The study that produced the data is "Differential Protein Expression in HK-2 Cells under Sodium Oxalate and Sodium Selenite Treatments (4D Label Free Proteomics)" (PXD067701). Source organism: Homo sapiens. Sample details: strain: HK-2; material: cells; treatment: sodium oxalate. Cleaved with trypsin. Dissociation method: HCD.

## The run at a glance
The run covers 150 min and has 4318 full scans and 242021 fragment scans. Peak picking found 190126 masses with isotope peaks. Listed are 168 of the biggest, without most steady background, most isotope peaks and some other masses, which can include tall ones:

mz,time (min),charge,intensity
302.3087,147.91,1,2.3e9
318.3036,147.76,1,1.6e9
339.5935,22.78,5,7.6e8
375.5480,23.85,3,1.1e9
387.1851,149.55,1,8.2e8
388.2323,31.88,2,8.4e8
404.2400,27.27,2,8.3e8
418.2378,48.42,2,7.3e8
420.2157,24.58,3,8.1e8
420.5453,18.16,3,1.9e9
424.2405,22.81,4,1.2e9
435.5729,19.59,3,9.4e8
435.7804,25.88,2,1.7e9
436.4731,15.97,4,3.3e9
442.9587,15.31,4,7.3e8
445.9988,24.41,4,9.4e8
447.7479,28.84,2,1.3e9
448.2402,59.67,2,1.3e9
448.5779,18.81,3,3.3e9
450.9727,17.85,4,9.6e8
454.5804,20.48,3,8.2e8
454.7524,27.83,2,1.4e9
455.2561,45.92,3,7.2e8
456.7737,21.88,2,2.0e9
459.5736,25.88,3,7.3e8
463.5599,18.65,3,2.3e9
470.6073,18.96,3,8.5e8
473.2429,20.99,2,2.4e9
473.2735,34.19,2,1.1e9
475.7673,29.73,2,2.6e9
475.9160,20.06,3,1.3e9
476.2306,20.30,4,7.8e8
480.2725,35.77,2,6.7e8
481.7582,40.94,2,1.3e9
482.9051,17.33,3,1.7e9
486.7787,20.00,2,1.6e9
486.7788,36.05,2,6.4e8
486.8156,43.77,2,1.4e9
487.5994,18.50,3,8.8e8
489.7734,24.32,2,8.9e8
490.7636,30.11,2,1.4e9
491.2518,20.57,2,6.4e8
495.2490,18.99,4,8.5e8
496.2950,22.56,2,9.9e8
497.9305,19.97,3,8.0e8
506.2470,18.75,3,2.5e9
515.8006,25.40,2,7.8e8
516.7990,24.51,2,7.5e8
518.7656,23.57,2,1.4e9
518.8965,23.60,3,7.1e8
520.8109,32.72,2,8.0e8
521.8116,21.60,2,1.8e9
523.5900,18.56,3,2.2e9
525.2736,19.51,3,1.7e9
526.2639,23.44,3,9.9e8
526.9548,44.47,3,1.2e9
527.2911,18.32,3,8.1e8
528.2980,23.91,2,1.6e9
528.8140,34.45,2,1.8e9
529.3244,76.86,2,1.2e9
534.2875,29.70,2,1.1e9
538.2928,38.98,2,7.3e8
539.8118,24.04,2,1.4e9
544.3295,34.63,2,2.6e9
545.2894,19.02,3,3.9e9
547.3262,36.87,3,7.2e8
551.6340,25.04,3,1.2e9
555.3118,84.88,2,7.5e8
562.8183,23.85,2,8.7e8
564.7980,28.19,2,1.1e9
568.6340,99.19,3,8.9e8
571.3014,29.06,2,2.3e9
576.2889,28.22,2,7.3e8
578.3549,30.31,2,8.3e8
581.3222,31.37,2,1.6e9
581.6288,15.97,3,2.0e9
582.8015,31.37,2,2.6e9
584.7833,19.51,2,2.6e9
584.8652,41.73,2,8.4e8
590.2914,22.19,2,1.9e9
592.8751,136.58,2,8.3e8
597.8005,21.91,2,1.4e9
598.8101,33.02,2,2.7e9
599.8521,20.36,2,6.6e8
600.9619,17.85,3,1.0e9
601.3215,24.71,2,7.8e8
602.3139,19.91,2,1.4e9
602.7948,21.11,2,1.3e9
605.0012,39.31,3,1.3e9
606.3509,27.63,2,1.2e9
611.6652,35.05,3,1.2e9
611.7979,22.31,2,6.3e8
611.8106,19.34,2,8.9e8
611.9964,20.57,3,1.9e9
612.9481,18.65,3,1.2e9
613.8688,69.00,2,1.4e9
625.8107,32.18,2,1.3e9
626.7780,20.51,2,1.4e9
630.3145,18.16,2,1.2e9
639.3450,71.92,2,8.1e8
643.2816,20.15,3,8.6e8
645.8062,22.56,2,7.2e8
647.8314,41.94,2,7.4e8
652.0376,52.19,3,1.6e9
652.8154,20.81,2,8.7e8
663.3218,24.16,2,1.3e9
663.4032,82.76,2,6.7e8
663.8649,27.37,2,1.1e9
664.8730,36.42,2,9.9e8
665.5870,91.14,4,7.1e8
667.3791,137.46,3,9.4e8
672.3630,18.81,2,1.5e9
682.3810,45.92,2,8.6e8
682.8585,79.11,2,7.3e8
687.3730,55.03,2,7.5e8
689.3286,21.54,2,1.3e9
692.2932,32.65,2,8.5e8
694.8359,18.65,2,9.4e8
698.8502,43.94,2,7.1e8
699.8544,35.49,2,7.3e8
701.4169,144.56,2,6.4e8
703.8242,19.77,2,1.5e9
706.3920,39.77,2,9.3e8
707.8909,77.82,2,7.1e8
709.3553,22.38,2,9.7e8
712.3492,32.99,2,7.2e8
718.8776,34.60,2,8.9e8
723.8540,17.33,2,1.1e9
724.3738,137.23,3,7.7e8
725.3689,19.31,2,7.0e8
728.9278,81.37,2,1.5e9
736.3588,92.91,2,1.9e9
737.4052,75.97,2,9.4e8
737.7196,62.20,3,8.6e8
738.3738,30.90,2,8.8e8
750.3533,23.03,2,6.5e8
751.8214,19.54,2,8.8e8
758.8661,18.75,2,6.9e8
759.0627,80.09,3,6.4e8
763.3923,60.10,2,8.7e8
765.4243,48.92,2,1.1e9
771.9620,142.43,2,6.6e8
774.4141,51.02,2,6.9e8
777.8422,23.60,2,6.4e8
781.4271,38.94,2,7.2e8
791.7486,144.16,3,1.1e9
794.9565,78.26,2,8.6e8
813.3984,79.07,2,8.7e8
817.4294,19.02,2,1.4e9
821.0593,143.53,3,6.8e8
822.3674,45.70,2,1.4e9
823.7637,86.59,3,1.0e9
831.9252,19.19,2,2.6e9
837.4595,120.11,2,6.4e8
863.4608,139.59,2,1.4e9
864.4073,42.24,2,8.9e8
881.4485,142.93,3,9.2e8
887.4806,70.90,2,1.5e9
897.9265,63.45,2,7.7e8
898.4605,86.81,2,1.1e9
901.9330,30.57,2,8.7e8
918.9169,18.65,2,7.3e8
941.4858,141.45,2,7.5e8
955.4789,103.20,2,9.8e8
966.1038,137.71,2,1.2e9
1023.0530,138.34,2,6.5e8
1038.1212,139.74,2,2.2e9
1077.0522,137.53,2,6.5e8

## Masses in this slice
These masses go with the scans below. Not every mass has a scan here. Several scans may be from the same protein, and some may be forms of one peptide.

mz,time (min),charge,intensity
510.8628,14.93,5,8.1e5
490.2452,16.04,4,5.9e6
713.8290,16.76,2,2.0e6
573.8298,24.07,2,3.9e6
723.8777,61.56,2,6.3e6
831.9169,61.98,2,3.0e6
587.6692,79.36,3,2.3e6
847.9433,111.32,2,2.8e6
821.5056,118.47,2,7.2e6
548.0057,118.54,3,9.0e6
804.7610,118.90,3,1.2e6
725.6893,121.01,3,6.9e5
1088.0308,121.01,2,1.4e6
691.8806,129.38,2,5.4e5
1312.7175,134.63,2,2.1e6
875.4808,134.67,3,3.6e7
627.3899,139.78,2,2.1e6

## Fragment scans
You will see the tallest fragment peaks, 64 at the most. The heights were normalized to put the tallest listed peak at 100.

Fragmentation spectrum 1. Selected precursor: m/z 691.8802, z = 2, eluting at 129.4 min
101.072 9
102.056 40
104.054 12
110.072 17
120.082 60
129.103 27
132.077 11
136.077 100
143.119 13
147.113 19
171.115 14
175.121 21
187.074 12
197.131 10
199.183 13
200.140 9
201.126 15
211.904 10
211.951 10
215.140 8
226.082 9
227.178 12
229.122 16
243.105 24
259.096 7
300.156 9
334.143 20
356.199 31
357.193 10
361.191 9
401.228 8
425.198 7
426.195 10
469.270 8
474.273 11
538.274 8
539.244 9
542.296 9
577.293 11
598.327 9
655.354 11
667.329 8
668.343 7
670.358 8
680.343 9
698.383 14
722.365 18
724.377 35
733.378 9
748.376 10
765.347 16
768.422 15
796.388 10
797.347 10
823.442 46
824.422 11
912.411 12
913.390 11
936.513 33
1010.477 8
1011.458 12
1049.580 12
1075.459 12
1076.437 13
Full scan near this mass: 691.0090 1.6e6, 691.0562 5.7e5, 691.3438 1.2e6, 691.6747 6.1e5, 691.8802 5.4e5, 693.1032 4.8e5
Fragment annotation:
m/z 102.056: a1
m/z 120.082: imm F
m/z 175.121: y1
m/z 187.074: b2
m/z 334.143: b3
m/z 542.296: b5-18
m/z 577.293: y5
m/z 724.377: y6
m/z 823.442: y7
m/z 936.513: y8
m/z 1049.580: y9
Hits:
1. EGFLLVFSVTDR (prob. 0.99)

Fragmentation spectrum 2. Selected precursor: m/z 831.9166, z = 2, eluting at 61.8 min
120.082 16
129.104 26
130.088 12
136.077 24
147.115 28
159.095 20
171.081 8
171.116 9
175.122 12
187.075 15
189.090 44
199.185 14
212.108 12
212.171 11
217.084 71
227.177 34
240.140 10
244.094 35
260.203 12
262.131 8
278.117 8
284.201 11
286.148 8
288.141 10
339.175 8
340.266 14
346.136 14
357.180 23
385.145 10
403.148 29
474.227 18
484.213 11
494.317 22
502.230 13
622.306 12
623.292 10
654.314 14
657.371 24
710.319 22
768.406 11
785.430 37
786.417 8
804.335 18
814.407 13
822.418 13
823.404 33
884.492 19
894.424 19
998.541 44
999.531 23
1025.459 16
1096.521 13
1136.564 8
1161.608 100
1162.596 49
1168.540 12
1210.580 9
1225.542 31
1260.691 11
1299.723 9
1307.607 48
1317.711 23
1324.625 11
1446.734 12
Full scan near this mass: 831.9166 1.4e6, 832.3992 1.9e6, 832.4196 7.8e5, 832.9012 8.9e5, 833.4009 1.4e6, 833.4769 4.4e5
Fragment annotation:
m/z 120.082: imm F
m/z 129.104: y1-18
m/z 130.088: y1-17
m/z 136.077: imm Y
m/z 147.115: y1
m/z 189.090: a2
m/z 217.084: b2
m/z 260.203: y2
m/z 385.145: b4-18
m/z 403.148: b4
m/z 474.227: a5
m/z 484.213: b5-18
m/z 502.230: b5
m/z 657.371: y5
m/z 768.406: y6-17
m/z 785.430: y6
m/z 823.404: precursor-17(2+)
m/z 884.492: y7
m/z 998.541: y8
m/z 1161.608: y9
m/z 1260.691: y10
m/z 1317.711: y11
m/z 1446.734: y12
Hits:
1. SEEGVYNVQYSFIK (prob. 0.99)

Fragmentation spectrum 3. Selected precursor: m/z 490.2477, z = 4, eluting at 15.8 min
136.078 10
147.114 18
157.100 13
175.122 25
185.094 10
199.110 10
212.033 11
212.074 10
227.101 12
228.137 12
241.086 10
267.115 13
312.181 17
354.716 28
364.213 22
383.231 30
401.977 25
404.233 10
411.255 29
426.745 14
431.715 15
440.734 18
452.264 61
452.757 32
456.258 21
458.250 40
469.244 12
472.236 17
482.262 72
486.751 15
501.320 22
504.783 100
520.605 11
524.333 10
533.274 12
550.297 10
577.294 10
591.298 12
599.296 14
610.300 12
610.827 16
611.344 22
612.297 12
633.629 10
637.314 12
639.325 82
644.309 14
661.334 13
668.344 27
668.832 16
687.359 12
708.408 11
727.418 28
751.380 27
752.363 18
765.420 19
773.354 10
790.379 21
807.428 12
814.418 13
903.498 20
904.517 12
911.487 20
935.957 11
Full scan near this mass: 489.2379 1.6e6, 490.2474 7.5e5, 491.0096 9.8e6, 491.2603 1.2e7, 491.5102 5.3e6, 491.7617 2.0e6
Fragment annotation:
m/z 147.114: y1
m/z 364.213: y6(2+)
m/z 404.233: b3
m/z 456.258: y8(2+)
m/z 501.320: y4
m/z 504.783: y9(2+)
m/z 533.274: b4
m/z 644.309: b5-17
m/z 661.334: b5
m/z 727.418: y6
m/z 773.354: b6-17
m/z 790.379: b6
m/z 911.487: y8
Hits:
1. KFQEQEC[Carbamidomethyl]PPSPEPTRK (prob. 0.99)

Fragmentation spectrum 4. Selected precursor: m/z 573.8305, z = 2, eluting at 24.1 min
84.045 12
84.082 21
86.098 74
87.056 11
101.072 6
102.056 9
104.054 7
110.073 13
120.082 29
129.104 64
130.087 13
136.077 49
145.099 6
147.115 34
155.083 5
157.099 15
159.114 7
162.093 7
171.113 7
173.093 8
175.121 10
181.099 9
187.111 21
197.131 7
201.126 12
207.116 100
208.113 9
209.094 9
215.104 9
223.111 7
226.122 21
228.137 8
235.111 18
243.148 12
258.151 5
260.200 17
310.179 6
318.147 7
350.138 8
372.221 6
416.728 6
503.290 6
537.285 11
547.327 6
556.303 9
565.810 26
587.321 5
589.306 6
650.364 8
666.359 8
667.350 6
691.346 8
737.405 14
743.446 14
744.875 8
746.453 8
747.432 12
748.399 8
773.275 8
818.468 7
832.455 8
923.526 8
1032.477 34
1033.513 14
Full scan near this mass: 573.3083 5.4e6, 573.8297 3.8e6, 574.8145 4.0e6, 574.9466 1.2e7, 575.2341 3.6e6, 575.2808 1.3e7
Fragment annotation:
m/z 84.082: imm K-17
m/z 86.098: imm L/I
m/z 129.104: a2
m/z 130.087: y1-17
m/z 147.115: y1
m/z 157.099: b2
m/z 228.137: b3
m/z 747.432: y7
m/z 818.468: y8
Hits:
1. GVATAADTLVTK (prob. 0.80)

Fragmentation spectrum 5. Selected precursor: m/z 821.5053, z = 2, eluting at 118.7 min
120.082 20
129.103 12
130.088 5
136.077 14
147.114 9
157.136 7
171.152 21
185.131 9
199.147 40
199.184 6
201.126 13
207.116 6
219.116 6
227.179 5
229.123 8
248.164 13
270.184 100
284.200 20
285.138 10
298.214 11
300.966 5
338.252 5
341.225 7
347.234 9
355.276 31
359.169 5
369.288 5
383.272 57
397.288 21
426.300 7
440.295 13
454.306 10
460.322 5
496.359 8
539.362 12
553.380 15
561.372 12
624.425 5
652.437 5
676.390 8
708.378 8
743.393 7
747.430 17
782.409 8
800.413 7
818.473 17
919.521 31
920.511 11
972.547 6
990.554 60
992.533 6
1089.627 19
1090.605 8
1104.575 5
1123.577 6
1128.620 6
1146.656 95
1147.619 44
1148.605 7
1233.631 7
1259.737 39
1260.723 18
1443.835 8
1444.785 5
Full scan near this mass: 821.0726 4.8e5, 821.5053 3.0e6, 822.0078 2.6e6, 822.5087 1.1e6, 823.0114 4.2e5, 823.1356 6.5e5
Fragment annotation:
m/z 129.103: y1-18
m/z 130.088: y1-17
m/z 147.114: y1
m/z 157.136: int. AL-28
m/z 171.152: a2
m/z 185.131: int. AL
m/z 199.147: b2
m/z 199.184: int. LI-28
m/z 201.126: int. VT
m/z 227.179: int. LI
m/z 248.164: y2
m/z 270.184: b3
m/z 284.200: int. VAL
m/z 298.214: int. ALI
m/z 341.225: int. IGVA
m/z 347.234: y3
m/z 355.276: a4
m/z 383.272: b4
m/z 397.288: int. VALI
m/z 460.322: y4
m/z 496.359: b5
m/z 553.380: b6
m/z 561.372: y5
m/z 652.437: b7
m/z 676.390: y6
m/z 747.430: y7
m/z 818.473: y8
m/z 919.521: y9
m/z 972.547: y10-18
m/z 990.554: y10
m/z 1089.627: y11
m/z 1128.620: y12-18
m/z 1146.656: y12
m/z 1259.737: y13
m/z 1443.835: y15
Hits:
1. VVALIGVATAADTLVTK (prob. 0.99)

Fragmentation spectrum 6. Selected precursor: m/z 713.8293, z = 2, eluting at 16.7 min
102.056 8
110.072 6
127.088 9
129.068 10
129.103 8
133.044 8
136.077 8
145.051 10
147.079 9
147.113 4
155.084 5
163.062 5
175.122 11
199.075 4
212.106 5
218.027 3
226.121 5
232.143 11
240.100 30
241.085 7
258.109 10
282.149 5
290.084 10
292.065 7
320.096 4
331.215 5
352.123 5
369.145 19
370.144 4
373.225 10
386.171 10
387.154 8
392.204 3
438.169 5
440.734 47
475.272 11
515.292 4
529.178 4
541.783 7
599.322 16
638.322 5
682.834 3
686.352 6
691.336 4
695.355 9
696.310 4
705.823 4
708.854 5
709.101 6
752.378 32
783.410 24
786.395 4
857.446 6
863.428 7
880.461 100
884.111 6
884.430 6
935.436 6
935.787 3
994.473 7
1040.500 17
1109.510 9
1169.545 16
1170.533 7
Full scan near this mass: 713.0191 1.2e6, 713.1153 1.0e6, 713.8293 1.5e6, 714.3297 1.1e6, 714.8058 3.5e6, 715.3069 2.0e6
Fragment annotation:
m/z 102.056: a1
m/z 133.044: imm C(cam)
m/z 175.122: y1
m/z 240.100: b2-18
m/z 241.085: b2-17
m/z 258.109: b2
m/z 282.149: int. PPS
m/z 290.084: int. EC[Carbamidomethyl]
m/z 369.145: b3-18
m/z 373.225: y3
m/z 387.154: b3
m/z 392.204: y7(2+)
m/z 440.734: y8(2+)
m/z 529.178: b4-18
m/z 599.322: y5
m/z 686.352: y6
m/z 783.410: y7
m/z 863.428: y8-17
m/z 880.461: y8
m/z 1040.500: y9
m/z 1169.545: y10
Hits:
1. EQEC[Carbamidomethyl]PPSPEPTR (prob. 0.99)

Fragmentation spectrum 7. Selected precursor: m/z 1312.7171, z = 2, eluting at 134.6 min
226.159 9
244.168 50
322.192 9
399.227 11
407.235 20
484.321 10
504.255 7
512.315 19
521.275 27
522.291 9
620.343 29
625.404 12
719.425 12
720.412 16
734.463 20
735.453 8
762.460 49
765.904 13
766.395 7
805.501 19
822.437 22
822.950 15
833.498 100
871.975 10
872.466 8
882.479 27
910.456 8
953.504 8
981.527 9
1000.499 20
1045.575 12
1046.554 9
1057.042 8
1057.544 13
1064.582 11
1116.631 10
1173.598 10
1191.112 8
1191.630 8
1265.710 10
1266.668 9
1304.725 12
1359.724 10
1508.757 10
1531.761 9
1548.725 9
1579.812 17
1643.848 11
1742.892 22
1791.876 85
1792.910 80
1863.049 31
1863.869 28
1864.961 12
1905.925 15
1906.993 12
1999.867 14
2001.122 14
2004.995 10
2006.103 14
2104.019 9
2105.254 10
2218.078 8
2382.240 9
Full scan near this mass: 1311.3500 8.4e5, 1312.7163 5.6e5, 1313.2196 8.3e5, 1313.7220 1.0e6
Fragment annotation:
m/z 226.159: y2-18
m/z 244.168: y2
m/z 322.192: int. LHA
m/z 399.227: b4
m/z 407.235: y3
m/z 484.321: a5
m/z 504.255: y4-17
m/z 512.315: b5
m/z 521.275: y4
m/z 620.343: y5
m/z 625.404: b6
m/z 719.425: y6
m/z 734.463: a7
m/z 762.460: b7
m/z 765.904: b15(2+)
m/z 805.501: a8
m/z 822.437: b16(2+)
m/z 833.498: b8
m/z 871.975: b17(2+)
m/z 882.479: y7
m/z 953.504: b18(2+)
m/z 981.527: y8
m/z 1000.499: y18(2+)
m/z 1045.575: b10
m/z 1057.042: y19(2+)
m/z 1057.544: y19(2+) 13C
m/z 1116.631: b11
m/z 1191.112: b22(2+)
m/z 1191.630: y10-17
m/z 1265.710: y11
m/z 1359.724: b13
m/z 1579.812: y14
m/z 1643.848: b16
m/z 1742.892: b17
m/z 1791.876: y16
Hits:
1. LVEGILHAPDAGWGNLVYVVNYPK (prob. 0.99)

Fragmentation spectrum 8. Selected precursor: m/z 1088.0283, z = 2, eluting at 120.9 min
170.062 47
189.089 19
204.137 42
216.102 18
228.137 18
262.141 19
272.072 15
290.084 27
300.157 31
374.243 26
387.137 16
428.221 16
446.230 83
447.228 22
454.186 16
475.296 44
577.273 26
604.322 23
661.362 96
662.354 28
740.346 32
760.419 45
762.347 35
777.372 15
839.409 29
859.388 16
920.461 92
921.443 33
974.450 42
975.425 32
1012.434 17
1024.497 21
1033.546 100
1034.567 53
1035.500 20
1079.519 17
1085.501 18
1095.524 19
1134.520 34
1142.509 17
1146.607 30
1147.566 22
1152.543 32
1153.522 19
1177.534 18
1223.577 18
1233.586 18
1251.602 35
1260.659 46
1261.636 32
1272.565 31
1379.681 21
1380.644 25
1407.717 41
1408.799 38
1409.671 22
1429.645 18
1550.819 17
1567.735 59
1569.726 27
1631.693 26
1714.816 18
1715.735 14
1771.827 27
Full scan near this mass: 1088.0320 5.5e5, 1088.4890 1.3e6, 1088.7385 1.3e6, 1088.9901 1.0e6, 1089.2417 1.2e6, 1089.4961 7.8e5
Fragment annotation:
m/z 189.089: b2
m/z 204.137: y2
m/z 228.137: int. GIG
m/z 374.243: y4
m/z 475.296: y5
m/z 604.322: y6
m/z 661.362: y7
m/z 760.419: y8
m/z 920.461: y9
m/z 1033.546: y10
m/z 1035.500: y19-18(2+)
m/z 1079.519: precursor-17(2+)
m/z 1142.509: b10
m/z 1146.607: y11
m/z 1260.659: y12
m/z 1407.717: y13
m/z 1567.735: y14
m/z 1714.816: y15
m/z 1771.827: y16
Hits:
1. STSQGFC[Carbamidomethyl]FNILC[Carbamidomethyl]VGETGIGK (prob. 0.99)

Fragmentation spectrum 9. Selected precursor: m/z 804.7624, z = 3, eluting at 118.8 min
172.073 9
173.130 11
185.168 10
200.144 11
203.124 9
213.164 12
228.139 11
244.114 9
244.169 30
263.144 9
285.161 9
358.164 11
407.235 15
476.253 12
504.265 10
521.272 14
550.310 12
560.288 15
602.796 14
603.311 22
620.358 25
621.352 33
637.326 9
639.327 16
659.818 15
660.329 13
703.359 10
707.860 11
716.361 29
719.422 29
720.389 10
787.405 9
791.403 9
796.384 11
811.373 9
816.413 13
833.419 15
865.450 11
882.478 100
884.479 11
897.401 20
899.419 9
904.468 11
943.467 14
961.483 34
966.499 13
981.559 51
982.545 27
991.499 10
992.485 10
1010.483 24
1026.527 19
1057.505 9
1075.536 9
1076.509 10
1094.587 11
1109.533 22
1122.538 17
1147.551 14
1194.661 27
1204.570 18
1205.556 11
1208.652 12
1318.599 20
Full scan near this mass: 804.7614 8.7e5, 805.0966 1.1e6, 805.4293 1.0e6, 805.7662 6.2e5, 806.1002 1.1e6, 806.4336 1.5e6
Against scan 7, the neutral mass is about 212.15 Da lighter. The peaks in common include that scan's y2, y3, y4, y6 and y7. Moved by the same mass: that scan's b7 to 550.310 (b5 here), b8 to 621.352 (b6 here), b10 to 833.419 (b8 here), b11 to 904.468 (b9 here), b13 to 1147.551 (b11 here).
Fragment annotation:
m/z 172.073: int. GN
m/z 185.168: int. LV-28
m/z 213.164: int. LV
m/z 244.169: y2
m/z 285.161: int. GNL
m/z 407.235: y3
m/z 476.253: int. YVVN
m/z 521.272: y4
m/z 550.310: b5
m/z 602.796: b12(2+)
m/z 603.311: y5-17
m/z 621.352: b6
m/z 659.818: b13(2+)
m/z 707.860: b14-17(2+)
m/z 716.361: b14(2+)
m/z 719.422: y6
m/z 833.419: b8
m/z 865.450: y7-17
m/z 882.478: y7
m/z 904.468: b9
m/z 943.467: b10-18
m/z 961.483: b10
m/z 981.559: y8
m/z 991.499: y18-18(2+)
m/z 1076.509: b20-17(2+)
m/z 1147.551: b11
m/z 1204.570: b12
m/z 1208.652: y10
m/z 1318.599: b13
Hits:
1. EGILHAPDAGWGNLVYVVNYPK (prob. 0.99)

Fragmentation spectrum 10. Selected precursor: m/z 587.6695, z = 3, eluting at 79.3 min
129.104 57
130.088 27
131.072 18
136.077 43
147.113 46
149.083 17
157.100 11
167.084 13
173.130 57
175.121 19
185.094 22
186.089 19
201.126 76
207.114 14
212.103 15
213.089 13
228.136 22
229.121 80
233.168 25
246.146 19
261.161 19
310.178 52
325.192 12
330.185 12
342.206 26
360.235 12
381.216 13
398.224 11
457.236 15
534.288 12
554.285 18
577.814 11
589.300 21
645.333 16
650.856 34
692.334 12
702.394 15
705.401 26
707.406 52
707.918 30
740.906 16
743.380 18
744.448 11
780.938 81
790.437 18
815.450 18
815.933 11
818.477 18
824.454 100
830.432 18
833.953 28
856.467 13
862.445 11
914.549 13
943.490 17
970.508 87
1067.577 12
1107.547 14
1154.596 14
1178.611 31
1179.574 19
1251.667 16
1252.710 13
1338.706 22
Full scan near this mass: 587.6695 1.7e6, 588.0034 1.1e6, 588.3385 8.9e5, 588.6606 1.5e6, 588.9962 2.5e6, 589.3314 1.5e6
Fragment annotation:
m/z 129.104: y1-18
m/z 130.088: y1-17
m/z 136.077: imm Y
m/z 147.113: y1
m/z 173.130: a2
m/z 185.094: int. PD-28
m/z 201.126: b2
m/z 212.103: int. PN
m/z 213.089: int. PD
m/z 228.136: int. LN
m/z 229.121: int. DL
m/z 233.168: int. FL-28
m/z 261.161: int. FL
m/z 310.178: y2
m/z 325.192: int. LPN
m/z 330.185: b3-18
m/z 381.216: y3
m/z 650.856: y11(2+)
m/z 705.401: y6
m/z 707.406: y12(2+)
m/z 780.938: y13(2+)
m/z 815.450: y14-18(2+)
m/z 815.933: y14-17(2+)
m/z 818.477: y7
m/z 824.454: y14(2+)
m/z 943.490: b8
Hits:
1. LSFLNRPDLPNLAYK (prob. 0.99)

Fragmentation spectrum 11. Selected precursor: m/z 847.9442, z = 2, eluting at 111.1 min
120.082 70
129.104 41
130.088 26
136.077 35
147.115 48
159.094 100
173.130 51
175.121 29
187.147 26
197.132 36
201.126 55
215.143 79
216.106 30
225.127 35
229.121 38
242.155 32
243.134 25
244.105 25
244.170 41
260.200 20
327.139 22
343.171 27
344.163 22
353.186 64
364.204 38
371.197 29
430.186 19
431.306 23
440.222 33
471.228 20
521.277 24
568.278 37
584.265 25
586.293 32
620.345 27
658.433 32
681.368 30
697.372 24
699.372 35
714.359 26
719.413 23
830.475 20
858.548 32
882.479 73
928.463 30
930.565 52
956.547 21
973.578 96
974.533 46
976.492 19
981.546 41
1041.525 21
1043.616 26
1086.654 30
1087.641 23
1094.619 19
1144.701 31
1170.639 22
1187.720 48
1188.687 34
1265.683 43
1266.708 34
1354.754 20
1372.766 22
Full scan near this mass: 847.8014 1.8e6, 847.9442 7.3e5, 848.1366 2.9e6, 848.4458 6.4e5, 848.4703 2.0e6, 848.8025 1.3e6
Against scan 9, this peptide measures about 717.39 Da lighter. Shared peaks include scan 9's y2, y4, y6, y7 and y8.
Fragment annotation:
m/z 129.104: y1-18
m/z 130.088: y1-17
m/z 136.077: imm Y
m/z 147.115: y1
m/z 159.094: imm W
m/z 244.170: y2
m/z 521.277: y4
m/z 620.345: y5
m/z 719.413: y6
m/z 882.479: y7
m/z 981.546: y8
m/z 1094.619: y9
m/z 1265.683: y11
Hits:
1. DAGWGNLVYVVNYPK (prob. 0.99)

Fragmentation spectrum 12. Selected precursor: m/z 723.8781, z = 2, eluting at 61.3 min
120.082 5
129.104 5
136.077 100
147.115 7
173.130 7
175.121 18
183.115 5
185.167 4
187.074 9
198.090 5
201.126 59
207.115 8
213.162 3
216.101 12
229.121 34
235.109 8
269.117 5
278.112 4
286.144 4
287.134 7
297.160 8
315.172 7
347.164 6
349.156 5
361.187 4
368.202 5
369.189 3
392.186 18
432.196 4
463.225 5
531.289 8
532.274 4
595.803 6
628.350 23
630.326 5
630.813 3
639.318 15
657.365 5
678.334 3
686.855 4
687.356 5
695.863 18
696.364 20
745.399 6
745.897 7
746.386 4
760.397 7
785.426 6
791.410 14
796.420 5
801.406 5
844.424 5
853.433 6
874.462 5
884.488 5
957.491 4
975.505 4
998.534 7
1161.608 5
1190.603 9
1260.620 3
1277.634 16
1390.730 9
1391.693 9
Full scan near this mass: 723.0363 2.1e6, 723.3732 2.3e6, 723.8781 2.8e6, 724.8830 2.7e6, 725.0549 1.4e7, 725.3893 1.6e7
Against scan 2, the neutral mass is about 216.08 Da lighter. Recurring here: scan 2's y1, y5, y6, y7, y8 and y9. Moved by the same mass: that scan's b4 to 187.074 (b2 here), b5 to 286.144 (b3 here).
Fragment annotation:
m/z 120.082: imm F
m/z 129.104: y1-18
m/z 136.077: imm Y
m/z 147.115: y1
m/z 187.074: b2
m/z 286.144: b3
m/z 657.365: y5
m/z 785.426: y6
m/z 884.488: y7
m/z 998.534: y8
m/z 1161.608: y9
Hits:
1. EGVYNVQYSFIK (prob. 0.90)

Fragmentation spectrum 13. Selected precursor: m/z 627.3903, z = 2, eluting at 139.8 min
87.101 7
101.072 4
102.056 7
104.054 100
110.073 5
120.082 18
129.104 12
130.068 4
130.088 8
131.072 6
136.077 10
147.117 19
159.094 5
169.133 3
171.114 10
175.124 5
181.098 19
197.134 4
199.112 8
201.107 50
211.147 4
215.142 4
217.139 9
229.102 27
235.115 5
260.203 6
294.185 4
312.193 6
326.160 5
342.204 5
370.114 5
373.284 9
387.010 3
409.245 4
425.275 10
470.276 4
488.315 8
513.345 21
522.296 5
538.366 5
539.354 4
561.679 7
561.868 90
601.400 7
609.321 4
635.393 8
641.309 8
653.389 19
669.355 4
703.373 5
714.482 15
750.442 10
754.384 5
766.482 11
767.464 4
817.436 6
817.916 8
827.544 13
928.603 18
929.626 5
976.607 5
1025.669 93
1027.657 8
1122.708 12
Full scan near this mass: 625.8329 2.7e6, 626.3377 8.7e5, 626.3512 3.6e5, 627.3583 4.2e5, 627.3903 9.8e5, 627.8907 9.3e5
Fragment annotation:
m/z 104.054: imm M
m/z 129.104: y1-18
m/z 130.088: y1-17
m/z 147.117: y1
m/z 201.107: a2
m/z 215.142: int. TI
m/z 229.102: b2
m/z 260.203: y2
m/z 294.185: int. PTI-18
m/z 312.193: int. PTI
m/z 326.160: b3
m/z 342.204: int. LID
m/z 373.284: y3
m/z 409.245: int. PPTI
m/z 488.315: y4
m/z 513.345: y9(2+)
m/z 538.366: int. PTILI
m/z 561.868: y10(2+)
m/z 601.400: y5
m/z 653.389: int. PTILID
m/z 714.482: y6
m/z 827.544: y7
m/z 928.603: y8
m/z 1025.669: y9
m/z 1122.708: y10
Hits:
1. MPPTILIDLLK (prob. 0.99)

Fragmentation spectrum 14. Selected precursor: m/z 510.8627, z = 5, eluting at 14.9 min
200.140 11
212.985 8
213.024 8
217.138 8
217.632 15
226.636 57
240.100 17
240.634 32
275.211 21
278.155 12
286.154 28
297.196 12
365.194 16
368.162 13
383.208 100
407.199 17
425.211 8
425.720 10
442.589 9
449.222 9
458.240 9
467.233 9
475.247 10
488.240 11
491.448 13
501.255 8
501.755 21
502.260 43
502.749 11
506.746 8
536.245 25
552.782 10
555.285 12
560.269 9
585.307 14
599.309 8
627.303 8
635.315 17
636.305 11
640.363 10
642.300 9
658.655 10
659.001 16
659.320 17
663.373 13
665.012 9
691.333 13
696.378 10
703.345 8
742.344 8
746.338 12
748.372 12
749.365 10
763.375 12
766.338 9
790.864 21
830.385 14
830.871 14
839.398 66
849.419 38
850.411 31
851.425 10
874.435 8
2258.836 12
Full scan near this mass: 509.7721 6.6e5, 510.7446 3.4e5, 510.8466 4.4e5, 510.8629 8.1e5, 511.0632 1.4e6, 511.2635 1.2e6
Fragment annotation:
m/z 240.634: b4(2+)
m/z 275.211: y2
m/z 286.154: b2
m/z 297.196: int. PAK
m/z 365.194: b3-18
m/z 383.208: b3
m/z 407.199: int. PPPD
m/z 636.305: y10(2+)
m/z 658.655: y17(3+)
m/z 742.344: y12(2+)
m/z 790.864: y13(2+)
m/z 830.385: y14-18(2+)
m/z 830.871: y14-17(2+)
m/z 839.398: y14(2+)
Hits:
1. ERPPPPAKPPPDEEEEDHIDKK (prob. 0.90)

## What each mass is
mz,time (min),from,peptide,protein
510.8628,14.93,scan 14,ERPPPPAKPPPDEEEEDHIDKK,ANKS1A
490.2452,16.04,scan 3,KFQEQEC[Carbamidomethyl]PPSPEPTRK,RRAS2
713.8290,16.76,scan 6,EQEC[Carbamidomethyl]PPSPEPTR,RRAS2
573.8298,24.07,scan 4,GVATAADTLVTK (uncertain),"ABHD10, if the peptide is right"
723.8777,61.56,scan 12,EGVYNVQYSFIK,ABHD10
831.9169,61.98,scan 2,SEEGVYNVQYSFIK,ABHD10
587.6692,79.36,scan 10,LSFLNRPDLPNLAYK,ABHD10
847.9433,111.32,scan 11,DAGWGNLVYVVNYPK,TARDBP
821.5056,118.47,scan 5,VVALIGVATAADTLVTK,ABHD10
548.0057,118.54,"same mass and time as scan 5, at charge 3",VVALIGVATAADTLVTK,ABHD10
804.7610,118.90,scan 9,EGILHAPDAGWGNLVYVVNYPK,TARDBP
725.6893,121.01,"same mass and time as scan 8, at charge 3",STSQGFC[Carbamidomethyl]FNILC[Carbamidomethyl]VGETGIGK,SEPTIN11
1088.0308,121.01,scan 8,STSQGFC[Carbamidomethyl]FNILC[Carbamidomethyl]VGETGIGK,SEPTIN11
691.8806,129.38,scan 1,EGFLLVFSVTDR,RRAS2
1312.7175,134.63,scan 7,LVEGILHAPDAGWGNLVYVVNYPK,TARDBP
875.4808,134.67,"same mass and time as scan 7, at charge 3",LVEGILHAPDAGWGNLVYVVNYPK,TARDBP
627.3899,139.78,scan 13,MPPTILIDLLK,NCAPG2

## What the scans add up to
- Scans 1, 3 and 6: 3 peptides of Ras-related protein R-Ras2 (RRAS2, P62070). These scans cover residues 87-98 and 177-192 of its 204 residues.
- Scans 2, 5, 10 and 12: 4 peptides of Palmitoyl-protein thioesterase ABHD10, mitochondrial (ABHD10, Q9NUJ1). These scans cover residues 55-69, 169-185 and 210-223 of its 306 residues. Scan 4 may belong here too.
- Scans 7, 9 and 11: 3 peptides of TAR DNA-binding protein 43 (TARDBP, Q13148). These scans cover residues 56-79 of its 414 residues.